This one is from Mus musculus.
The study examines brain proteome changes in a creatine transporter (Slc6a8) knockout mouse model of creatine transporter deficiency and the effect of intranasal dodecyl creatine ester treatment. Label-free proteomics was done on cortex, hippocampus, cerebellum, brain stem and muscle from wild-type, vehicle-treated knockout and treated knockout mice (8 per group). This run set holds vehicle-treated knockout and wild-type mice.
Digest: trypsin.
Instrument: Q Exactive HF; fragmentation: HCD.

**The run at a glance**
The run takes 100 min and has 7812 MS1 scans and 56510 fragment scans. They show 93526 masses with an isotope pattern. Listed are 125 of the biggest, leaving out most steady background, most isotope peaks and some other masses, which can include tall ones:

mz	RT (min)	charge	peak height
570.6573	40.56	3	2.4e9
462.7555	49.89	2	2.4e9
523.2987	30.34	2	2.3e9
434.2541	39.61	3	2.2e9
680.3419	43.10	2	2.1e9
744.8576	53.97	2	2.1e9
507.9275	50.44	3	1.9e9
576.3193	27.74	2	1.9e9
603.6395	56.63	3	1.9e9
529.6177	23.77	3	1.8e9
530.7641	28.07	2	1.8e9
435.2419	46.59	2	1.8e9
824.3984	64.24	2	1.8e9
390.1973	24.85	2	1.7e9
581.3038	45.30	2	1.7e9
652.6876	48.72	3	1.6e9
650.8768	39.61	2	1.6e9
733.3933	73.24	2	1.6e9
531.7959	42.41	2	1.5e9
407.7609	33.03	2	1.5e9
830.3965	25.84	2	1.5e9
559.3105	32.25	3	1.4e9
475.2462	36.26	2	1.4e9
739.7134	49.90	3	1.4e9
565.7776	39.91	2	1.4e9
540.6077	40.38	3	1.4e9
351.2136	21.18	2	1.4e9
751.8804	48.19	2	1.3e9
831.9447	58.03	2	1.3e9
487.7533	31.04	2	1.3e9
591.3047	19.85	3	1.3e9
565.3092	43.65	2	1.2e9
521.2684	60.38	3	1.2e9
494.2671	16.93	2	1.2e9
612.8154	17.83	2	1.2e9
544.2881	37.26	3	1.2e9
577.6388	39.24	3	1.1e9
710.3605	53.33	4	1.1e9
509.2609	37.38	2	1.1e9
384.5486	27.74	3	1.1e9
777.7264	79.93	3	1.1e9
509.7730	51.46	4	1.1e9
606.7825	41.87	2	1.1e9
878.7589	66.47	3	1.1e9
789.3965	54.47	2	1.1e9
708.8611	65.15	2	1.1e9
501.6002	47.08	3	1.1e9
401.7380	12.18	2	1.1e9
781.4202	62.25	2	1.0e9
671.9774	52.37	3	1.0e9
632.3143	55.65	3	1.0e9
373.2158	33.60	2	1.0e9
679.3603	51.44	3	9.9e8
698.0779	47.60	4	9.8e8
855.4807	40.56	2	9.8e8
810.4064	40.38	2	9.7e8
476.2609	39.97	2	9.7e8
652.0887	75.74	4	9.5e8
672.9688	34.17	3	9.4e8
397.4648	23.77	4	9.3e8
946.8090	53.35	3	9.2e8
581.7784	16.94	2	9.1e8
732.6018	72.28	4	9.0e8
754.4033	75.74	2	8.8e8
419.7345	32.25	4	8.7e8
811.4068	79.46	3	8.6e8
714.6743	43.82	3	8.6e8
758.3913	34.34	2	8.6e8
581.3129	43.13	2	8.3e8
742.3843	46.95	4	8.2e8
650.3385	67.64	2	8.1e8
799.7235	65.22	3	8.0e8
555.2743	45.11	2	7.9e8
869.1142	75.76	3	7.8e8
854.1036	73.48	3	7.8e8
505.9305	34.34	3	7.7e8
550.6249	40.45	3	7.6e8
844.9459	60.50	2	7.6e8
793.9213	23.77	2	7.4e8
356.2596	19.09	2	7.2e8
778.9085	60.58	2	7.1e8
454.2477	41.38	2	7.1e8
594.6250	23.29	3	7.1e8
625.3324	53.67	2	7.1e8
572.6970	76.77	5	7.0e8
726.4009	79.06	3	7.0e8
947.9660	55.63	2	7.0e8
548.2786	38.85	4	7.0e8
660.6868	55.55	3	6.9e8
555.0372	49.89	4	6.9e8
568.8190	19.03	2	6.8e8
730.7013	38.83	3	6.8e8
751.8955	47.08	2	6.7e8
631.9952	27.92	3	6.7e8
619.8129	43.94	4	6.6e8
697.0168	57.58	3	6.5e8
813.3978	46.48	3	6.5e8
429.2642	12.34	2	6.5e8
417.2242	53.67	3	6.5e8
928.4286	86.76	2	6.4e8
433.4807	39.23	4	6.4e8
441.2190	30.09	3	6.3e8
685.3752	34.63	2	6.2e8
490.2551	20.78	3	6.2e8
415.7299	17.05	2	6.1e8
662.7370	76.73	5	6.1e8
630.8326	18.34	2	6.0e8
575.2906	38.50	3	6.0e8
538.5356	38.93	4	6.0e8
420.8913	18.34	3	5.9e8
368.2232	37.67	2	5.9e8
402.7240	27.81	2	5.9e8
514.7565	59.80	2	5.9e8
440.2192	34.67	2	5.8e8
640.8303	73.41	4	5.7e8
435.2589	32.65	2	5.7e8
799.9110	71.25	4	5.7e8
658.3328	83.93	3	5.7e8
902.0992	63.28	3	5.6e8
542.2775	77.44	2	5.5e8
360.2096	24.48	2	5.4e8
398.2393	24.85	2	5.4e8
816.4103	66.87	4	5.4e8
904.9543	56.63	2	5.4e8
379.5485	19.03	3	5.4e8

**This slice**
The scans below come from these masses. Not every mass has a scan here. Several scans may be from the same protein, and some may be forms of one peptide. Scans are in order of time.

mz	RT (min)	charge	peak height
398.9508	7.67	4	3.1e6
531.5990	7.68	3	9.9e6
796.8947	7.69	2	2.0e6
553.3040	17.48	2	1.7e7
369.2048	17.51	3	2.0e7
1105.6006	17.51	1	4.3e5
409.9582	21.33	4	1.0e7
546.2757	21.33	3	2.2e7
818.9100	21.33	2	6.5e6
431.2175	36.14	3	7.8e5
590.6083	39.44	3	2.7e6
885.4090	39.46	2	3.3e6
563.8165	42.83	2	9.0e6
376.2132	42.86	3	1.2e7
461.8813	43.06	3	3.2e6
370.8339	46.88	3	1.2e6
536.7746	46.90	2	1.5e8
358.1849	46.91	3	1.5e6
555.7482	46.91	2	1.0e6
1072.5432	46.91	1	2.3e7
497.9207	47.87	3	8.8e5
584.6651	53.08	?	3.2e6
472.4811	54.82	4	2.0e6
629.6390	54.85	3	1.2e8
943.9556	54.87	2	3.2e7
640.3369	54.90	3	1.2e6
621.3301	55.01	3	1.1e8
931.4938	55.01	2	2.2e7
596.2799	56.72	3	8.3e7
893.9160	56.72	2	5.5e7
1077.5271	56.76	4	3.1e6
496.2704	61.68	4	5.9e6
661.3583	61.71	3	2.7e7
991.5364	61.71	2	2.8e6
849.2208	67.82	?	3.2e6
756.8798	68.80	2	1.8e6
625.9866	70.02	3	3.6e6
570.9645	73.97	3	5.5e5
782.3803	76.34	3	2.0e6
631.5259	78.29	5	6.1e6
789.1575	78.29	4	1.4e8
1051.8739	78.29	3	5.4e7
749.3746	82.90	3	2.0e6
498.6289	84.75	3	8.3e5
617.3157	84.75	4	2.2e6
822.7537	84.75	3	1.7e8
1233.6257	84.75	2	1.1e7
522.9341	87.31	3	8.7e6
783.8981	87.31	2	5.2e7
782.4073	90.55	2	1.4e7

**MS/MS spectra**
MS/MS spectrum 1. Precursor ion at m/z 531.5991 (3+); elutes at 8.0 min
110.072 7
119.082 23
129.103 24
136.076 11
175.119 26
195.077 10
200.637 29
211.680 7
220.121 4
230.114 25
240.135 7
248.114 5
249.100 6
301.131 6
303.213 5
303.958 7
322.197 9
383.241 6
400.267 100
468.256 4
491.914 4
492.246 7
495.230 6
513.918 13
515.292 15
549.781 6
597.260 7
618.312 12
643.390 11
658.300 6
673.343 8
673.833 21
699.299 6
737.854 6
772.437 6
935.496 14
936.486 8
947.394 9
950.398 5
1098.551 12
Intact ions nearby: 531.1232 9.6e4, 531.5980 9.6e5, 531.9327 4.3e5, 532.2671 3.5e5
Sequences that fit:
  TQQHYYEKDPKR - almost certain, 99%
Peak labels: 175.119 = y(1); 303.213 = y(2); 400.267 = y(3); 200.637 = y(3)^2; 515.292 = y(4); 643.390 = y(5); 322.197 = y(5)^2; 772.437 = y(6); 935.496 = y(7); 468.256 = y(7)^2; 1098.551 = y(8); 549.781 = y(8)^2; 618.312 = y(9)^2; 230.114 = b(2); 495.230 = b(4); 248.114 = b(4)^2; 658.300 = b(5); 950.398 = b(7); 597.260 = b(9)^2; 383.241 = y(3)-NH3; 673.343 = y(10)-H2O^2; 673.833 = y(10)-NH3^2; 737.854 = y(11)-NH3^2; 301.131 = internal-HY; 110.072 = H immonium; 136.076 = Y immonium

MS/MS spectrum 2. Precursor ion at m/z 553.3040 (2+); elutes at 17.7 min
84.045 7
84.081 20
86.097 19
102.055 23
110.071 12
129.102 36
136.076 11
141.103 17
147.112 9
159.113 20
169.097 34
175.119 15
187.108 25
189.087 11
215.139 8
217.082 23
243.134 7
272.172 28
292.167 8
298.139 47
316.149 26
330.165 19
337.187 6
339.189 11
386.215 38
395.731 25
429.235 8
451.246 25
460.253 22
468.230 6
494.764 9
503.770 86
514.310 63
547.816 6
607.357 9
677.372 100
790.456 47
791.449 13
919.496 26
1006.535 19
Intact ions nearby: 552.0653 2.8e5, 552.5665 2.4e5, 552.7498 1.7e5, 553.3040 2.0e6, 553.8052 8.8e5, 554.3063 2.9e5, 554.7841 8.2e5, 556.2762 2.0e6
Sequences that fit:
  VSELYKNPR - almost certain, 99%
Peak labels: 175.119 = y(1); 272.172 = y(2); 386.215 = y(3); 514.310 = y(4); 677.372 = y(5); 339.189 = y(5)^2; 790.456 = y(6); 395.731 = y(6)^2; 919.496 = y(7); 460.253 = y(7)^2; 1006.535 = y(8); 503.770 = y(8)^2; 187.108 = b(2); 316.149 = b(3); 429.235 = b(4); 451.246 = y(7)-H2O^2; 494.764 = y(8)-H2O^2; 169.097 = b(2)-H2O; 298.139 = b(3)-H2O; 159.113 = a(2); 189.087 = internal-SE-CO; 215.139 = internal-EL-CO; 217.082 = internal-SE; 243.134 = internal-EL; 292.167 = internal-YK; 330.165 = internal-SEL; 84.045 = E-H2O immonium; 84.081 = K-NH3 immonium; 86.097 = L/I immonium; 102.055 = E immonium; 136.076 = Y immonium

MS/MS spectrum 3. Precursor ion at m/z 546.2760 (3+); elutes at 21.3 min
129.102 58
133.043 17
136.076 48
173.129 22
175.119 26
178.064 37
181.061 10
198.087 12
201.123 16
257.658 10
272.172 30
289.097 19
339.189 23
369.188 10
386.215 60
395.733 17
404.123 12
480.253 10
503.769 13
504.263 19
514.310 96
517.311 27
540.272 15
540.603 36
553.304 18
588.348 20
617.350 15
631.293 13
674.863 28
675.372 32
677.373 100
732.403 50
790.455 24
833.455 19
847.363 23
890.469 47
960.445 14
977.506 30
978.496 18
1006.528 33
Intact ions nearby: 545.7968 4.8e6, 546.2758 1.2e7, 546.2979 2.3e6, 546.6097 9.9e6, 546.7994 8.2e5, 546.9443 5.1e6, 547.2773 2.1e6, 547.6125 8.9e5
Against scan 2, this peptide measures about 531.21 Da heavier. The peaks in common include scan 2's y(3), y(4), y(5), y(5)^2, y(6), y(6)^2, y(8) and y(8)^2. Shifted by that mass: that scan's b(3) to 847.363 (b(7) here), b(4) to 960.445 (b(8) here).
Sequences that fit:
  C[Carbamidomethyl]QDKVSELYKNPR - almost certain, 99%
Peak labels: 175.119 = y(1); 272.172 = y(2); 386.215 = y(3); 514.310 = y(4); 257.658 = y(4)^2; 677.373 = y(5); 339.189 = y(5)^2; 790.455 = y(6); 395.733 = y(6)^2; 1006.528 = y(8); 503.769 = y(8)^2; 553.304 = y(9)^2; 617.350 = y(10)^2; 674.863 = y(11)^2; 289.097 = b(2); 404.123 = b(3); 631.293 = b(5); 847.363 = b(7); 960.445 = b(8); 369.188 = y(3)-NH3; 133.043 = a(1); 540.272 = p-H2O^3; 540.603 = p-NH3^3; 136.076 = Y immonium
Likely co-fragmented peptide: LSGTGSAGATIR [z=2] - 201.123 = b(2); 517.311 = y(5); 588.348 = y(6); 732.403 = y(8); 890.469 = y(10); 977.506 = y(11)

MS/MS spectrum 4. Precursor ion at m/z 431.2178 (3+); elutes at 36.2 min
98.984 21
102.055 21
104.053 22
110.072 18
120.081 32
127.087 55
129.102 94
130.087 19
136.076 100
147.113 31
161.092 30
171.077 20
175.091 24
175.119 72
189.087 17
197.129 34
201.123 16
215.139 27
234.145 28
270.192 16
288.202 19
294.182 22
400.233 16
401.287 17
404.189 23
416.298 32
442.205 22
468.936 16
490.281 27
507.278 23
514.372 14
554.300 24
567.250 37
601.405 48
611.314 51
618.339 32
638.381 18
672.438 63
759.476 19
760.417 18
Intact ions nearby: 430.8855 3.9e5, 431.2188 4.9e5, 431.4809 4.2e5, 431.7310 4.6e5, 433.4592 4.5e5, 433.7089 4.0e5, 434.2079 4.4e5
Sequences that fit:
  YMKEVSPYFK - highly likely, 90%
Peak labels: 147.113 = y(1); 294.182 = y(2); 554.300 = y(4); 129.102 = y(1)-H2O; 130.087 = y(1)-NH3; 102.055 = E immonium; 104.053 = M immonium; 120.081 = F immonium; 136.076 = Y immonium
Likely co-fragmented peptide: TSASIILR [z=2] - 175.119 = y(1); 189.087 = b(2); 288.202 = y(2); 401.287 = y(3); 514.372 = y(4); 601.405 = y(5); 672.438 = y(6); 759.476 = y(7)

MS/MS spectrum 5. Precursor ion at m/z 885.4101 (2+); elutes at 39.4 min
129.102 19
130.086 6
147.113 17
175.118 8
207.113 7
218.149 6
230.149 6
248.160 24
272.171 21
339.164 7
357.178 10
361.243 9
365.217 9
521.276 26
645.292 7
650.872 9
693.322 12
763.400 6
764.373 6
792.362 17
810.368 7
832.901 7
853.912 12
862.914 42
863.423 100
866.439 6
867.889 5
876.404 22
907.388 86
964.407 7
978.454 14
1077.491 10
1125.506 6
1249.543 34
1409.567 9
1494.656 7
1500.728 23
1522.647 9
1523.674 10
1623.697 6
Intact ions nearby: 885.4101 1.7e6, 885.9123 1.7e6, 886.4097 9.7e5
Sequences that fit:
  GSSQREFN[Deamidated]GLGDC[Carbamidomethyl]LTK - almost certain, 99%
Peak labels: 147.113 = y(1); 248.160 = y(2); 361.243 = y(3); 521.276 = y(4); 693.322 = y(6); 863.423 = y(8); 978.454 = y(9); 645.292 = b(6); 792.362 = b(7); 907.388 = b(8); 964.407 = b(9); 1077.491 = b(10); 1249.543 = b(12); 1409.567 = b(13); 1522.647 = b(14); 1623.697 = b(15); 129.102 = y(1)-H2O; 130.086 = y(1)-NH3; 230.149 = y(2)-H2O; 1494.656 = a(14); 876.404 = p-H2O^2

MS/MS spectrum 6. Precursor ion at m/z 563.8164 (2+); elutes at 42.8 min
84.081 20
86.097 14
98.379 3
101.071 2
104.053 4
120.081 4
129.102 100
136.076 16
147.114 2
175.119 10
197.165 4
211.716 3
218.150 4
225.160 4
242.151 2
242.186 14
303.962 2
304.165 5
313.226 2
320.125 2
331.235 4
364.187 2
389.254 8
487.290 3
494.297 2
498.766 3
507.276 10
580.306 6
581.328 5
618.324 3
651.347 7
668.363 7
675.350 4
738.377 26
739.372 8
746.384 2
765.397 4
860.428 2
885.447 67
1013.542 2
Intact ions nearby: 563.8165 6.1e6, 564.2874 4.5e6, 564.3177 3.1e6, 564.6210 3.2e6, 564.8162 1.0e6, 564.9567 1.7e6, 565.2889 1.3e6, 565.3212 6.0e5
Sequences that fit:
  LKFSAYLER - almost certain, 99%
Peak labels: 175.119 = y(1); 304.165 = y(2); 580.306 = y(4); 651.347 = y(5); 738.377 = y(6); 885.447 = y(7); 1013.542 = y(8); 507.276 = y(8)^2; 242.186 = b(2); 389.254 = b(3); 498.766 = y(8)-NH3^2; 225.160 = b(2)-NH3; 84.081 = K-NH3 immonium; 86.097 = L/I immonium; 120.081 = F immonium; 136.076 = Y immonium
Likely co-fragmented peptide: KALSSMGANYSSYLAK [z=3] - 147.114 = y(1); 218.150 = y(2); 313.226 = b(3); 331.235 = y(3); 487.290 = b(5); 494.297 = y(4); 581.328 = y(5); 618.324 = b(6); 668.363 = y(6); 675.350 = b(7); 746.384 = b(8); 860.428 = b(9)

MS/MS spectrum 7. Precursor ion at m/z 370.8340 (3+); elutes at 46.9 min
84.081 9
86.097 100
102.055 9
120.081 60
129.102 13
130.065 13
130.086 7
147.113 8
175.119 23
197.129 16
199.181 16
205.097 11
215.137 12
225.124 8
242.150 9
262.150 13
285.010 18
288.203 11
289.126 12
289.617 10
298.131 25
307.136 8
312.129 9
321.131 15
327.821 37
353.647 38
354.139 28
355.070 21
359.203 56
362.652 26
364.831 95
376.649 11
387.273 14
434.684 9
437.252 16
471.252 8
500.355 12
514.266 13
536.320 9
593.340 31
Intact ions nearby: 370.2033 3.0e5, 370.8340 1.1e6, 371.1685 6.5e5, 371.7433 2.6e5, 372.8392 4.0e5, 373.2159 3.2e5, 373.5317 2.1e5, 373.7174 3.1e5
Sequences that fit:
  EIWGVEPSR with a calcium ion in place of two protons (+37.947 Da) (unlocalised) - highly likely, 90%
Peak labels: 175.119 = y(1); 262.150 = y(2); 359.203 = y(3); 434.684 = y(7)^2; 327.821 = y(8)^3; 225.124 = b(2)-H2O; 102.055 = a(1); 215.137 = a(2); 364.831 = p-H2O^3; 86.097 = L/I immonium

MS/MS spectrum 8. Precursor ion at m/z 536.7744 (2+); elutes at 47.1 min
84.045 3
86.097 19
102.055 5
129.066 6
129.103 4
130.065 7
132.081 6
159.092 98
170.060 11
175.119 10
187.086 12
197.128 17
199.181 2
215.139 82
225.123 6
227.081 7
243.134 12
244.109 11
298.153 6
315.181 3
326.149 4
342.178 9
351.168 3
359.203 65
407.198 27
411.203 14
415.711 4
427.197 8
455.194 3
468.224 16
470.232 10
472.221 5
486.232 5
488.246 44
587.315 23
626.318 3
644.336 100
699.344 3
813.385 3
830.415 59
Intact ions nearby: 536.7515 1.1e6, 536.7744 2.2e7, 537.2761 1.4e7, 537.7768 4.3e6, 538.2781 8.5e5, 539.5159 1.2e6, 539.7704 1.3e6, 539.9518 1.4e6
Compared with scan 7, this peptide measures about 37.95 Da lighter. The peaks in common include that scan's y(1) and y(3). Shifted by that mass, divided by the ion's charge: scan 7's y(7)^2 to 415.711.
Sequences that fit:
  EIWGVEPSR - almost certain, 99%
Peak labels: 175.119 = y(1); 359.203 = y(3); 488.246 = y(4); 587.315 = y(5); 644.336 = y(6); 830.415 = y(7); 415.711 = y(7)^2; 243.134 = b(2); 486.232 = b(4); 342.178 = y(3)-NH3; 470.232 = y(4)-H2O; 813.385 = y(7)-NH3; 407.198 = y(7)-NH3^2; 225.123 = b(2)-H2O; 411.203 = b(3)-H2O; 468.224 = b(4)-H2O; 102.055 = a(1); 215.139 = a(2); 244.109 = internal-WG; 472.221 = internal-WGVE; 84.045 = E-H2O immonium; 86.097 = L/I immonium; 159.092 = W immonium

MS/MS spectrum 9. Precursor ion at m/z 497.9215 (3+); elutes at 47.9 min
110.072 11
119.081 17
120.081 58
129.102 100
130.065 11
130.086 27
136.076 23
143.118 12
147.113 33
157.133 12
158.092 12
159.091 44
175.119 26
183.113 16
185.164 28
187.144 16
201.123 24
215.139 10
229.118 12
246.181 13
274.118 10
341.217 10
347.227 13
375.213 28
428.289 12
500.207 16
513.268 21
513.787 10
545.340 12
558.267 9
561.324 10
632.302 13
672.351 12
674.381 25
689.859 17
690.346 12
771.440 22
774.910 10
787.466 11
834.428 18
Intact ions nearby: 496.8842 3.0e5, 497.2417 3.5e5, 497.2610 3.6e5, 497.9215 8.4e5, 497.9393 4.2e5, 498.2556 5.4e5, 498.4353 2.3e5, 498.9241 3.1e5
Sequences that fit:
  LDWDKAW[Oxidation]DVTVK - more likely than not, 70%
Peak labels: 147.113 = y(1); 246.181 = y(2); 347.227 = y(3); 561.324 = y(5); 834.428 = y(7); 229.118 = b(2); 129.102 = y(1)-H2O; 130.086 = y(1)-NH3; 428.289 = y(4)-H2O; 215.139 = y(4)-NH3^2; 201.123 = a(2); 159.091 = W immonium

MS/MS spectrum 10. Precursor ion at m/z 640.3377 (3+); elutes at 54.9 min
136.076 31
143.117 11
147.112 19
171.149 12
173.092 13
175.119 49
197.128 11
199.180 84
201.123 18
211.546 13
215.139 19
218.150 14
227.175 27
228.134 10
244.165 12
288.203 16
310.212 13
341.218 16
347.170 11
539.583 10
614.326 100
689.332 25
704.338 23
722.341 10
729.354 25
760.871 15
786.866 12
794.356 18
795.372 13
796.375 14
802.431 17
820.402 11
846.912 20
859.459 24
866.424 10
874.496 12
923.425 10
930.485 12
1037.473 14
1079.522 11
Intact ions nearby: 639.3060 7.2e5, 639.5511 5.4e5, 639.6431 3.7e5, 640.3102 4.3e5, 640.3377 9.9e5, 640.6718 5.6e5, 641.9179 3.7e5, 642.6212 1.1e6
Sequences that fit:
  LITAIGDVVNH[Carbamidomethyl]DPAVGDR - more likely than not, 70%
Peak labels: 175.119 = y(1); 347.170 = y(3); 614.326 = y(6); 729.354 = y(7); 923.425 = y(8); 1037.473 = y(9); 704.338 = y(13)^2; 760.871 = y(14)^2; 846.912 = y(16)^2; 227.175 = b(2); 310.212 = b(3)-H2O; 199.180 = a(2); 173.092 = internal-TA; 197.128 = internal-IT-H2O; 215.139 = internal-IT; 228.134 = internal-AVG

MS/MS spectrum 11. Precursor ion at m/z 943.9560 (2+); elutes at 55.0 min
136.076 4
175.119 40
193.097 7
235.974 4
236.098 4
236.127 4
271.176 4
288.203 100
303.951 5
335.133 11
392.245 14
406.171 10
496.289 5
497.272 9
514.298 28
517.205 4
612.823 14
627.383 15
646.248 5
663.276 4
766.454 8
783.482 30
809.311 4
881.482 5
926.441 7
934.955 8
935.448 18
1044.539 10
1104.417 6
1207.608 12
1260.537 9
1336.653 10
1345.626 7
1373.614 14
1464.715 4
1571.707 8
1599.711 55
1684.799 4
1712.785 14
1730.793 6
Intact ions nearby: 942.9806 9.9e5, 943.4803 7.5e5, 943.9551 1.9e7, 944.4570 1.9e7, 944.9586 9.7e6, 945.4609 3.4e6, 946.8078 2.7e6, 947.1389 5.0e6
Sequences that fit:
  GYNAQEYYDRIPELR - almost certain, 99%
Peak labels: 175.119 = y(1); 288.203 = y(2); 514.298 = y(4); 627.383 = y(5); 783.482 = y(6); 612.823 = y(9)^2; 335.133 = b(3); 406.171 = b(4); 663.276 = b(6); 1104.417 = b(9); 1260.537 = b(10); 1373.614 = b(11); 1599.711 = b(13); 1712.785 = b(14); 271.176 = y(2)-NH3; 496.289 = y(4)-H2O; 497.272 = y(4)-NH3; 766.454 = y(6)-NH3; 881.482 = y(7)-NH3; 1044.539 = y(8)-NH3; 1207.608 = y(9)-NH3; 1336.653 = y(10)-NH3; 1464.715 = y(11)-NH3; 517.205 = b(5)-NH3; 646.248 = b(6)-NH3; 809.311 = b(7)-NH3; 193.097 = a(2); 1571.707 = a(13); 1684.799 = a(14); 934.955 = p-H2O^2; 935.448 = p-NH3^2; 136.076 = Y immonium

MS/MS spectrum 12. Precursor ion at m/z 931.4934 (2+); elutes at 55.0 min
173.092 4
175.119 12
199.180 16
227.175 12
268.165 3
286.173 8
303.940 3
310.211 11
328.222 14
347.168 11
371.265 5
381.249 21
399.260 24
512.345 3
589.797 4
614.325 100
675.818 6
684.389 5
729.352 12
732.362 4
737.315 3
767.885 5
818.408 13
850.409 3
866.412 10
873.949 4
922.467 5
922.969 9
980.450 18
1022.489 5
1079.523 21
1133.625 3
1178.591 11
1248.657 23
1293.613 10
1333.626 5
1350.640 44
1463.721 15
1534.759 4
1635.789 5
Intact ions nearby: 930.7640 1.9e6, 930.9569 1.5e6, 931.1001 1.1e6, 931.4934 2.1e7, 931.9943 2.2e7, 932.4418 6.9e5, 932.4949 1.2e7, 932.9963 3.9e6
Sequences that fit:
  LITAIGDVVNHDPAVGDR - almost certain, 99%
Peak labels: 175.119 = y(1); 347.168 = y(3); 614.325 = y(6); 729.352 = y(7); 866.412 = y(8); 980.450 = y(9); 1079.523 = y(10); 1178.591 = y(11); 589.797 = y(11)^2; 1293.613 = y(12); 1350.640 = y(13); 675.818 = y(13)^2; 1463.721 = y(14); 732.362 = y(14)^2; 1534.759 = y(15); 767.885 = y(15)^2; 818.408 = y(16)^2; 227.175 = b(2); 328.222 = b(3); 399.260 = b(4); 512.345 = b(5); 684.389 = b(7); 1133.625 = b(11); 1248.657 = b(12); 310.211 = b(3)-H2O; 381.249 = b(4)-H2O; 199.180 = a(2); 371.265 = a(4); 922.969 = p-NH3^2; 173.092 = internal-TA; 268.165 = internal-PAV; 286.173 = internal-ITA

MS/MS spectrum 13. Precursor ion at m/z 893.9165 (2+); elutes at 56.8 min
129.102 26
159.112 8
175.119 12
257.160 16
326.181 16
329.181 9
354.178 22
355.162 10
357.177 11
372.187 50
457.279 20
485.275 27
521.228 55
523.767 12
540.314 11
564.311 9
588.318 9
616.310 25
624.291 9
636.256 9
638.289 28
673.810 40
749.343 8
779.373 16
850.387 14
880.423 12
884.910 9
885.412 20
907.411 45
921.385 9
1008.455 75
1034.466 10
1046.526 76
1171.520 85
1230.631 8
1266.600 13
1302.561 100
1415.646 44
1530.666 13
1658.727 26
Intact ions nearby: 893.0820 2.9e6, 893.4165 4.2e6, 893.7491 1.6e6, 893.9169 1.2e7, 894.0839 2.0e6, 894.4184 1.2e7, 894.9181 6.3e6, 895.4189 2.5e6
Sequences that fit:
  KGADIMYTGTLDC[Carbamidomethyl]WR - almost certain, 99%
Peak labels: 175.119 = y(1); 521.228 = y(3); 636.256 = y(4); 749.343 = y(5); 850.387 = y(6); 907.411 = y(7); 1008.455 = y(8); 1171.520 = y(9); 1302.561 = y(10); 1415.646 = y(11); 1530.666 = y(12); 1658.727 = y(14); 257.160 = b(3); 372.187 = b(4); 485.275 = b(5); 616.310 = b(6); 779.373 = b(7); 880.423 = b(8); 1266.600 = b(12); 354.178 = b(4)-H2O; 355.162 = b(4)-NH3; 457.279 = a(5); 588.318 = a(6); 884.910 = p-H2O^2; 357.177 = internal-GADI

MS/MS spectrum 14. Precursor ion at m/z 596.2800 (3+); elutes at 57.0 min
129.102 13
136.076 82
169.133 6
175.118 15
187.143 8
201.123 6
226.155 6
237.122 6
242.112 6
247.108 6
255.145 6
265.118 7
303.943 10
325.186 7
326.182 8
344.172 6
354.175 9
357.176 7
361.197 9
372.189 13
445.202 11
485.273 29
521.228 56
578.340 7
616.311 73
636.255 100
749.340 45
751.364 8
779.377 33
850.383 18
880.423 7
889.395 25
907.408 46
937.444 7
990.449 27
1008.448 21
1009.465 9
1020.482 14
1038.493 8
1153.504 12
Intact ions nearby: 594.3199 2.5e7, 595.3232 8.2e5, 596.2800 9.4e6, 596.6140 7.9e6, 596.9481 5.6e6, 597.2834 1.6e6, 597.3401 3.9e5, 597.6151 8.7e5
The same neutral mass as scan 13, in a different charge state and at about the same time. Recurring here: that scan's b(8), y(1), y(3), y(4), y(5), y(6), y(7) and y(8).
Sequences that fit:
  KGADIMYTGTLDC[Carbamidomethyl]WR - almost certain, 99%
Peak labels: 175.118 = y(1); 361.197 = y(2); 521.228 = y(3); 636.255 = y(4); 749.340 = y(5); 850.383 = y(6); 907.408 = y(7); 1008.448 = y(8); 372.189 = b(4); 485.273 = b(5); 616.311 = b(6); 779.377 = b(7); 880.423 = b(8); 937.444 = b(9); 1038.493 = b(10); 344.172 = y(2)-NH3; 889.395 = y(7)-H2O; 445.202 = y(7)-H2O^2; 990.449 = y(8)-H2O; 1153.504 = y(9)-H2O; 354.175 = b(4)-H2O; 1020.482 = b(10)-H2O; 237.122 = internal-YT-CO; 247.108 = internal-YT-H2O; 265.118 = internal-YT; 357.176 = internal-GADI; 136.076 = Y immonium

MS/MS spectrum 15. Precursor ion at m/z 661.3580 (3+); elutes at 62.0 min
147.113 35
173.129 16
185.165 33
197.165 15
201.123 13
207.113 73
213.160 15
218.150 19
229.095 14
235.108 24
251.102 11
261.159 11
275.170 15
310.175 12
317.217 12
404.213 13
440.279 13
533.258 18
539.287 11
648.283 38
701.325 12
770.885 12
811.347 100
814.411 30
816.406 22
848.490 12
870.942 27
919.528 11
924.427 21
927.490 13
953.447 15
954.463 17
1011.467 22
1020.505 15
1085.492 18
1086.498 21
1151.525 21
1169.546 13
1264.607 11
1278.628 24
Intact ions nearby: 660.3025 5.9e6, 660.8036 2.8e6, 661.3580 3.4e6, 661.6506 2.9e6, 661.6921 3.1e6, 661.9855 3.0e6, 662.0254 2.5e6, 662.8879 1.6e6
Sequences that fit:
  KLLSYVDDEAFIRDVAK - almost certain, 99%
Peak labels: 147.113 = y(1); 218.150 = y(2); 317.217 = y(3); 848.490 = y(7); 919.528 = y(8); 1278.628 = y(11); 770.885 = y(13)^2; 814.411 = y(14)^2; 870.942 = y(15)^2; 927.490 = y(16)^2; 201.123 = y(2)-NH3; 1264.607 = b(11)-NH3

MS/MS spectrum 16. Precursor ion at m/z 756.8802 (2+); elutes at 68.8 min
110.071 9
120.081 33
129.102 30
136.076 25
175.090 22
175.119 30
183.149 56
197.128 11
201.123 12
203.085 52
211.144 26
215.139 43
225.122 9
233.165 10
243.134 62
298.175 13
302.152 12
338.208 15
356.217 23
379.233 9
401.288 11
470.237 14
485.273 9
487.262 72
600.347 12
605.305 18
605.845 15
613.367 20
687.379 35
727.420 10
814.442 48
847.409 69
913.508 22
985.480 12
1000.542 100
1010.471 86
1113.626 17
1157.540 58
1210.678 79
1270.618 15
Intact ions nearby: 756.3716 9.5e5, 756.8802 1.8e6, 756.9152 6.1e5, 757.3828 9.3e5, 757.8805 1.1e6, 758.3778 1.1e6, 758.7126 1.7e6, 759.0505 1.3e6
Sequences that fit:
  ELLFYC[Carbamidomethyl]SLPQSR - almost certain, 99%
Peak labels: 175.119 = y(1); 487.262 = y(4); 600.347 = y(5); 687.379 = y(6); 847.409 = y(7); 1010.471 = y(8); 1157.540 = y(9); 1270.618 = y(10); 243.134 = b(2); 356.217 = b(3); 470.237 = y(4)-NH3; 225.122 = b(2)-H2O; 338.208 = b(3)-H2O; 485.273 = b(4)-H2O; 215.139 = a(2); 183.149 = internal-LP-CO; 201.123 = internal-SL; 211.144 = internal-LP; 298.175 = internal-SLP; 120.081 = F immonium; 136.076 = Y immonium

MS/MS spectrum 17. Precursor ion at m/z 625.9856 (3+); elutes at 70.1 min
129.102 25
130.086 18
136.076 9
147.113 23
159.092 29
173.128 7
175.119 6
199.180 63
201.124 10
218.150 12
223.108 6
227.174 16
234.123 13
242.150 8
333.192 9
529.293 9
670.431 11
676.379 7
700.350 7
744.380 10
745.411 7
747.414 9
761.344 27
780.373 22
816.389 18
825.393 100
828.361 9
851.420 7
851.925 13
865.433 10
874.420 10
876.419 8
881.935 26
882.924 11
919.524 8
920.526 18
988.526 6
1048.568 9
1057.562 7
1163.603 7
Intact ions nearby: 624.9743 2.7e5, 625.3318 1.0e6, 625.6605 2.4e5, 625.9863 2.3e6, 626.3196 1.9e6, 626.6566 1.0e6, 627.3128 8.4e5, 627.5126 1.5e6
Compared with scan 15, the neutral mass is about 106.12 Da lighter. Shared peaks include that scan's y(1), y(2) and y(8).
Sequences that fit:
  LLSYVDDEAFIRDVAK with a sodium ion in place of a proton (+21.982 Da); the site is not settled - highly likely, 90%
Peak labels: 147.113 = y(1); 218.150 = y(2); 919.524 = y(8); 1048.568 = y(9); 1163.603 = y(10); 700.350 = y(12)^2; 825.393 = y(14)^2; 881.935 = y(15)^2; 227.174 = b(2); 828.361 = b(7); 780.373 = b(13)^2; 865.433 = b(15)^2; 129.102 = y(1)-H2O; 130.086 = y(1)-NH3; 201.124 = y(2)-NH3; 816.389 = y(14)-H2O^2; 199.180 = a(2); 136.076 = Y immonium

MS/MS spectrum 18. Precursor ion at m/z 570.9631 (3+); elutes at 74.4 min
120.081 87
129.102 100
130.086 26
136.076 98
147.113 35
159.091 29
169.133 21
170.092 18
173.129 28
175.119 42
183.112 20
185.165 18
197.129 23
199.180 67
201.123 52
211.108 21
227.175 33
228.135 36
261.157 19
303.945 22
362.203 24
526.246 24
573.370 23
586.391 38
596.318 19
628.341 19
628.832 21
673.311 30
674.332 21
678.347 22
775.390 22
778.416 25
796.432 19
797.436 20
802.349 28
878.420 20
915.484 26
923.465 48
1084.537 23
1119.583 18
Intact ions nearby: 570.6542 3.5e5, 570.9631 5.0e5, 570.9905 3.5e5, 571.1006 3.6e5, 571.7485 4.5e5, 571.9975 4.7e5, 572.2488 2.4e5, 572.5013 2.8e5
Sequences that fit:
  RIYYLSLEFYMGR - almost certain, 99%
Peak labels: 175.119 = y(1); 526.246 = y(4); 673.311 = y(5); 802.349 = y(6); 596.318 = b(4); 796.432 = b(6); 778.416 = b(6)-H2O; 120.081 = F immonium; 136.076 = Y immonium

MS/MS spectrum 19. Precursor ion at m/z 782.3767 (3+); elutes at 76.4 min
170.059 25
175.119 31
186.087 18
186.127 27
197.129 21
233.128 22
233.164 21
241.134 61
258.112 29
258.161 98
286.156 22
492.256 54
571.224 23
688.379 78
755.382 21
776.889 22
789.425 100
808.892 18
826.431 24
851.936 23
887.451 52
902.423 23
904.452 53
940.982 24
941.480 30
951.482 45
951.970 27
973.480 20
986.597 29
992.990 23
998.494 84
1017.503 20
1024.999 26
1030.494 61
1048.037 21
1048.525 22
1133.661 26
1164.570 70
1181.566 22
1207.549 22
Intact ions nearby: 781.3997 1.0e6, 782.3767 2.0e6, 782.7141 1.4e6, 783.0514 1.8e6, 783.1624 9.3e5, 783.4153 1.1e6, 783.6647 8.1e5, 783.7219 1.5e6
Sequences that fit: not identified

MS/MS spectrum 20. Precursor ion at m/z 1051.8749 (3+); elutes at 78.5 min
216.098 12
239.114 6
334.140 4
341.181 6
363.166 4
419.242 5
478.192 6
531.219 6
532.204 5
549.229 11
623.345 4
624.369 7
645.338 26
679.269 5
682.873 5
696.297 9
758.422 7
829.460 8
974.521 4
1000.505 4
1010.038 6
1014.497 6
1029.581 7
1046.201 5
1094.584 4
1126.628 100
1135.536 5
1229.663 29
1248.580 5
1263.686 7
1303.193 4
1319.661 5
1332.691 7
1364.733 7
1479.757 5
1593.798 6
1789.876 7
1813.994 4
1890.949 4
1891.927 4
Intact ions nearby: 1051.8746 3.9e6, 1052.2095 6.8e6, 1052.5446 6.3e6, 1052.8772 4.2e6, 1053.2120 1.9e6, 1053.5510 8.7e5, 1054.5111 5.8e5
Sequences that fit:
  TNFDAFPDKVAIQLNDTHPSLAIPELMR - almost certain, 99%
Peak labels: 419.242 = y(3); 645.338 = y(5); 758.422 = y(6); 829.460 = y(7); 1029.581 = y(9); 1126.628 = y(10); 1263.686 = y(11); 1364.733 = y(12); 682.873 = y(12)^2; 1479.757 = y(13); 1593.798 = y(14); 974.521 = y(17)^2; 1010.038 = y(18)^2; 1229.663 = y(22)^2; 1303.193 = y(23)^2; 216.098 = b(2); 363.166 = b(3); 478.192 = b(4); 549.229 = b(5); 696.297 = b(6); 1135.536 = b(10); 1319.661 = b(12); 1789.876 = b(16); 1014.497 = b(18)^2; 623.345 = y(11)-H2O^2; 531.219 = b(5)-H2O; 532.204 = b(5)-NH3; 679.269 = b(6)-NH3; 1046.201 = p-NH3^3; 239.114 = internal-TH; 334.140 = internal-FDA; 341.181 = internal-PDK; 624.369 = internal-PDKVAI

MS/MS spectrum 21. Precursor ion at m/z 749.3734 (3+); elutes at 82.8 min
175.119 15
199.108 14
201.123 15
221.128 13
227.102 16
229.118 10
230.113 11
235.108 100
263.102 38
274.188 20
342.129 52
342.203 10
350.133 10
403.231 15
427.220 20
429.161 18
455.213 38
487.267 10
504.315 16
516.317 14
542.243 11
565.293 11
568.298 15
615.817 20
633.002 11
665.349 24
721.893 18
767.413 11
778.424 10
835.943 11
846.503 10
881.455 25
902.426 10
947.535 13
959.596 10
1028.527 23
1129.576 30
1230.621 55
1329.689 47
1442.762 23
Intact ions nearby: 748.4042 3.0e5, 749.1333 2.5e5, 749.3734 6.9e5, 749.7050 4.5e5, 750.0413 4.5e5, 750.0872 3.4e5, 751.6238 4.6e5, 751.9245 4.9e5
Sequences that fit:
  DFSPEDIIVTTFNNHIEVR - almost certain, 99%
Peak labels: 175.119 = y(1); 274.188 = y(2); 403.231 = y(3); 516.317 = y(4); 767.413 = y(6); 881.455 = y(7); 1028.527 = y(8); 1129.576 = y(9); 565.293 = y(9)^2; 1230.621 = y(10); 615.817 = y(10)^2; 1329.689 = y(11); 665.349 = y(11)^2; 1442.762 = y(12); 721.893 = y(12)^2; 778.424 = y(13)^2; 835.943 = y(14)^2; 633.002 = y(16)^3; 263.102 = b(2); 350.133 = b(3); 235.108 = a(2); 199.108 = internal-PE-CO; 201.123 = internal-VT; 227.102 = internal-PE; 229.118 = internal-DI; 342.129 = internal-PED; 342.203 = internal-DII; 429.161 = internal-SPED; 455.213 = internal-PEDI; 568.298 = internal-PEDII

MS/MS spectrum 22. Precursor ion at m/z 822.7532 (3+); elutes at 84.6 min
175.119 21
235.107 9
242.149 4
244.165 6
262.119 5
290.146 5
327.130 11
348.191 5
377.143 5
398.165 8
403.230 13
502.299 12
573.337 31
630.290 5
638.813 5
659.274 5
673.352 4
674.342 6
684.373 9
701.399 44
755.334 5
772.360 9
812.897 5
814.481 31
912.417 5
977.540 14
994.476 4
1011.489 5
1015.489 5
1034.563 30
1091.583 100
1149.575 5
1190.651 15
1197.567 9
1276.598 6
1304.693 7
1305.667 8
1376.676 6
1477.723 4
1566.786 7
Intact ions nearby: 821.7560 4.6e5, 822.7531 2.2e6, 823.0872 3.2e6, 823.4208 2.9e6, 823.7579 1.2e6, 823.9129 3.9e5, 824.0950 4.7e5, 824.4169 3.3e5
Sequences that fit:
  APNDFNLKDFNVGGYIQAVLDR - almost certain, 99%
Peak labels: 175.119 = y(1); 290.146 = y(2); 403.230 = y(3); 502.299 = y(4); 573.337 = y(5); 701.399 = y(6); 814.481 = y(7); 977.540 = y(8); 1034.563 = y(9); 1091.583 = y(10); 1190.651 = y(11); 1304.693 = y(12); 1566.786 = y(14); 1149.575 = y(20)^2; 398.165 = b(4); 659.274 = b(6); 772.360 = b(7); 1015.489 = b(9); 1276.598 = b(11); 684.373 = y(6)-NH3; 755.334 = b(7)-NH3; 630.290 = b(11)-NH3^2; 242.149 = internal-IQ; 262.119 = internal-FN; 327.130 = internal-PND; 377.143 = internal-NDF

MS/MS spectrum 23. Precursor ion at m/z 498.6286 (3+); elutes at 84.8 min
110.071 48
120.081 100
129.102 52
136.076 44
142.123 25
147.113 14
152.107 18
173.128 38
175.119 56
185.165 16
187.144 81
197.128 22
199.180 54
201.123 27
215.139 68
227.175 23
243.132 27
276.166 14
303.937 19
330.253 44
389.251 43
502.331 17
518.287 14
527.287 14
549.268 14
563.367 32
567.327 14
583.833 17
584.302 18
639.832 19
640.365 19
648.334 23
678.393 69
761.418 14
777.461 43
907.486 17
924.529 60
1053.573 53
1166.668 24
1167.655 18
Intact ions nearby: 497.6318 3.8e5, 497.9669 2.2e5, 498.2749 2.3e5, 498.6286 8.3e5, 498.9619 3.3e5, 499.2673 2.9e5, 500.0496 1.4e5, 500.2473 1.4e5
Sequences that fit:
  LTLLEFVDFLRK - almost certain, 99%
Peak labels: 147.113 = y(1); 563.367 = y(4); 678.393 = y(5); 777.461 = y(6); 924.529 = y(7); 1053.573 = y(8); 527.287 = y(8)^2; 1166.668 = y(9); 583.833 = y(9)^2; 215.139 = b(2); 129.102 = y(1)-H2O; 518.287 = y(8)-H2O^2; 197.128 = b(2)-H2O; 187.144 = a(2); 199.180 = internal-LL-CO; 227.175 = internal-LL; 243.132 = internal-LE; 120.081 = F immonium

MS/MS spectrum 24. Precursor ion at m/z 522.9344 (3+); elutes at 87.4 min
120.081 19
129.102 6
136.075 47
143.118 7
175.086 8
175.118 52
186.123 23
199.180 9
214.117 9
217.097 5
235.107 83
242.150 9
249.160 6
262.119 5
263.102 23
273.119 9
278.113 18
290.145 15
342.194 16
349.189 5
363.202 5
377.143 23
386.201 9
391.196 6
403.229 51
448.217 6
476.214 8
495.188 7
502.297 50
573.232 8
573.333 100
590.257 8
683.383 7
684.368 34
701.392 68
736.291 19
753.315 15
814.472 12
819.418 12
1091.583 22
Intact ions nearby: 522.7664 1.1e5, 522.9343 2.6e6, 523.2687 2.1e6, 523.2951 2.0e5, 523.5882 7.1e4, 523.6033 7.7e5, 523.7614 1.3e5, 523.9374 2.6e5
Compared with scan 22, the neutral mass is about 899.46 Da lighter. Shared peaks include that scan's y(1), y(2), y(3), y(4), y(5), y(6), y(7) and y(10). Shifted by that mass: scan 22's b(11) to 377.143 (b(3) here).
Sequences that fit:
  DFNVGGYIQAVLDR - almost certain, 99%
Peak labels: 175.118 = y(1); 290.145 = y(2); 403.229 = y(3); 502.297 = y(4); 573.333 = y(5); 701.392 = y(6); 814.472 = y(7); 1091.583 = y(10); 263.102 = b(2); 377.143 = b(3); 476.214 = b(4); 590.257 = b(6); 753.315 = b(7); 273.119 = y(2)-NH3; 386.201 = y(3)-NH3; 683.383 = y(6)-H2O; 684.368 = y(6)-NH3; 342.194 = y(6)-H2O^2; 573.232 = b(6)-NH3; 736.291 = b(7)-NH3; 235.107 = a(2); 448.217 = a(4); 186.123 = internal-NV-CO; 214.117 = internal-NV; 242.150 = internal-IQ; 262.119 = internal-FN; 278.113 = internal-GGY; 391.196 = internal-GGYI; 120.081 = F immonium; 136.075 = Y immonium

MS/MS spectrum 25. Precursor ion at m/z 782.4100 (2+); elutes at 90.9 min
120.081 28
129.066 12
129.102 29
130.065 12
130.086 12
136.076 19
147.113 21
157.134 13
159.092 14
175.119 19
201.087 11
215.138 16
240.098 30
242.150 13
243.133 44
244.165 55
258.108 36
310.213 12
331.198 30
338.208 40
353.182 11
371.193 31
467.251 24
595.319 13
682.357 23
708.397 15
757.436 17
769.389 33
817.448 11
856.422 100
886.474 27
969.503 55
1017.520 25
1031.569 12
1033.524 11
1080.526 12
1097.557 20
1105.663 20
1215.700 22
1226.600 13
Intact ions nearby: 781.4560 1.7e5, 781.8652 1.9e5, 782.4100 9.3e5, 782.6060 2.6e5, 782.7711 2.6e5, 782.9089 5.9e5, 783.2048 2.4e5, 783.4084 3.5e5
Sequences that fit:
  [Gln->pyro-Glu]-QIIEQLSSGFFSPK - almost certain, 99%
Peak labels: 147.113 = y(1); 244.165 = y(2); 331.198 = y(3); 682.357 = y(6); 769.389 = y(7); 856.422 = y(8); 969.503 = y(9); 1097.557 = y(10); 1226.600 = y(11); 338.208 = b(3); 467.251 = b(4); 708.397 = b(6); 129.102 = y(1)-H2O; 130.086 = y(1)-NH3; 1080.526 = y(10)-NH3; 310.213 = a(3); 215.138 = internal-IE-CO; 240.098 = internal-EQ-H2O; 242.150 = internal-QL; 243.133 = internal-IE; 258.108 = internal-EQ; 353.182 = internal-IEQ-H2O; 371.193 = internal-IEQ; 120.081 = F immonium

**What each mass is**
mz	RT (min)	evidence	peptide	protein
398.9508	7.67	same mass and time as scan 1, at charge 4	TQQHYYEKDPKR	Pygm
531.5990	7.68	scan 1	TQQHYYEKDPKR	Pygm
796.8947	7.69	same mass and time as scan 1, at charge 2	TQQHYYEKDPKR	Pygm
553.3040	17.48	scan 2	VSELYKNPR	Pygm
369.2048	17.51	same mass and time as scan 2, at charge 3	VSELYKNPR	Pygm
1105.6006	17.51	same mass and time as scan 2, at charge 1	VSELYKNPR	Pygm
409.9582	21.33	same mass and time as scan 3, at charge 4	C[Carbamidomethyl]QDKVSELYKNPR	Pygm
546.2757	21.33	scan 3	C[Carbamidomethyl]QDKVSELYKNPR	Pygm
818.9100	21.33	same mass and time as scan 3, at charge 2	C[Carbamidomethyl]QDKVSELYKNPR	Pygm
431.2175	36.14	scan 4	YMKEVSPYFK	Snta1
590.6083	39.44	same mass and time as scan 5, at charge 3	GSSQREFN[Deamidated]GLGDC[Carbamidomethyl]LTK	Slc25a4
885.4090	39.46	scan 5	GSSQREFN[Deamidated]GLGDC[Carbamidomethyl]LTK	Slc25a4
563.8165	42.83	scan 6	LKFSAYLER	Pygm
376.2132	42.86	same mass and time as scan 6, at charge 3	LKFSAYLER	Pygm
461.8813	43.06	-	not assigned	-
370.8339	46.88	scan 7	EIWGVEPSR plus a calcium ion in place of two protons (+37.947 Da), site not determined	Pygm
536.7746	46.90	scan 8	EIWGVEPSR	Pygm
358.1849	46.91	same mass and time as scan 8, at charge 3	EIWGVEPSR	Pygm
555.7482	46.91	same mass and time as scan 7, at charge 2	EIWGVEPSR, carrying a calcium ion in place of two protons (+37.947 Da) at an undetermined site	Pygm
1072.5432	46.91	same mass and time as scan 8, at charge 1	EIWGVEPSR	Pygm
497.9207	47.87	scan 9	LDWDKAW[Oxidation]DVTVK (uncertain)	Pygm, if the peptide is right
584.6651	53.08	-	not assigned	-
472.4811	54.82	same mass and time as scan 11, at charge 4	GYNAQEYYDRIPELR	Pygm
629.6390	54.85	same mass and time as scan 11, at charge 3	GYNAQEYYDRIPELR	Pygm
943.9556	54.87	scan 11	GYNAQEYYDRIPELR	Pygm
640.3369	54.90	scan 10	LITAIGDVVNH[Carbamidomethyl]DPAVGDR (uncertain)	Pygm, if the peptide is right
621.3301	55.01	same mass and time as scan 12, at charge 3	LITAIGDVVNHDPAVGDR	Pygm
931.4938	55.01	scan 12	LITAIGDVVNHDPAVGDR	Pygm
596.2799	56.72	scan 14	KGADIMYTGTLDC[Carbamidomethyl]WR	Slc25a4
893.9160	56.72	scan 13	KGADIMYTGTLDC[Carbamidomethyl]WR	Slc25a4
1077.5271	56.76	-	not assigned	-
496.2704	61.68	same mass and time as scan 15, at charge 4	KLLSYVDDEAFIRDVAK	Pygm
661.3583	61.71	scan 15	KLLSYVDDEAFIRDVAK	Pygm
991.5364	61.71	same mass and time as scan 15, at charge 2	KLLSYVDDEAFIRDVAK	Pygm
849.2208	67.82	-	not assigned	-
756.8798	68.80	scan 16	ELLFYC[Carbamidomethyl]SLPQSR	Snta1
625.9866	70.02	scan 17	LLSYVDDEAFIRDVAK and a sodium ion in place of a proton (+21.982 Da), position not fixed by the fragments	Pygm
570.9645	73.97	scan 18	RIYYLSLEFYMGR	Pygm (or a close relative)
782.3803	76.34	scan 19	not assigned	-
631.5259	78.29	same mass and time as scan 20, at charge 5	TNFDAFPDKVAIQLNDTHPSLAIPELMR	Pygm
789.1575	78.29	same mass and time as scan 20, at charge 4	TNFDAFPDKVAIQLNDTHPSLAIPELMR	Pygm
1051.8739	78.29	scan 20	TNFDAFPDKVAIQLNDTHPSLAIPELMR	Pygm
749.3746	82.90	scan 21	DFSPEDIIVTTFNNHIEVR	Hspb7
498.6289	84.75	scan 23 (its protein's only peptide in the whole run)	LTLLEFVDFLRK	Plcd4 (rests on one peptide)
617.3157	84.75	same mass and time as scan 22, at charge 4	APNDFNLKDFNVGGYIQAVLDR	Pygm
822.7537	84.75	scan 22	APNDFNLKDFNVGGYIQAVLDR	Pygm
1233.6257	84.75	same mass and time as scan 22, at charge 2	APNDFNLKDFNVGGYIQAVLDR	Pygm
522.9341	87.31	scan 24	DFNVGGYIQAVLDR	Pygm
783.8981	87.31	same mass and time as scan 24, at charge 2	DFNVGGYIQAVLDR	Pygm
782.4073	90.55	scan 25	[Gln->pyro-Glu]-QIIEQLSSGFFSPK	Pygm

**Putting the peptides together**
- Scans 1, 2, 3, 6, 7, 8, 11, 12, 15, 17, 18, 20, 22, 24 and 25: 14 peptides of Glycogen phosphorylase, muscle form (Pygm, Q9WUB3). These scans cover residues 71-94, 249-270, 325-352, 521-537, 544-552, 623-640, 726-754, 784-796 and 824-832 of its 842 residues. 1 of the peptides could also come from a close relative. Scans 9 and 10 may belong here too.
- Scans 4 and 16: 2 peptides of Alpha-1-syntrophin (Snta1, Q61234). These scans cover residues 162-171 and 314-325 of its 503 residues.
- Scans 5, 13 and 14: 2 peptides of ADP/ATP translocase 1 (Slc25a4, P48962). These scans cover residues 148-163 and 245-259 of its 298 residues.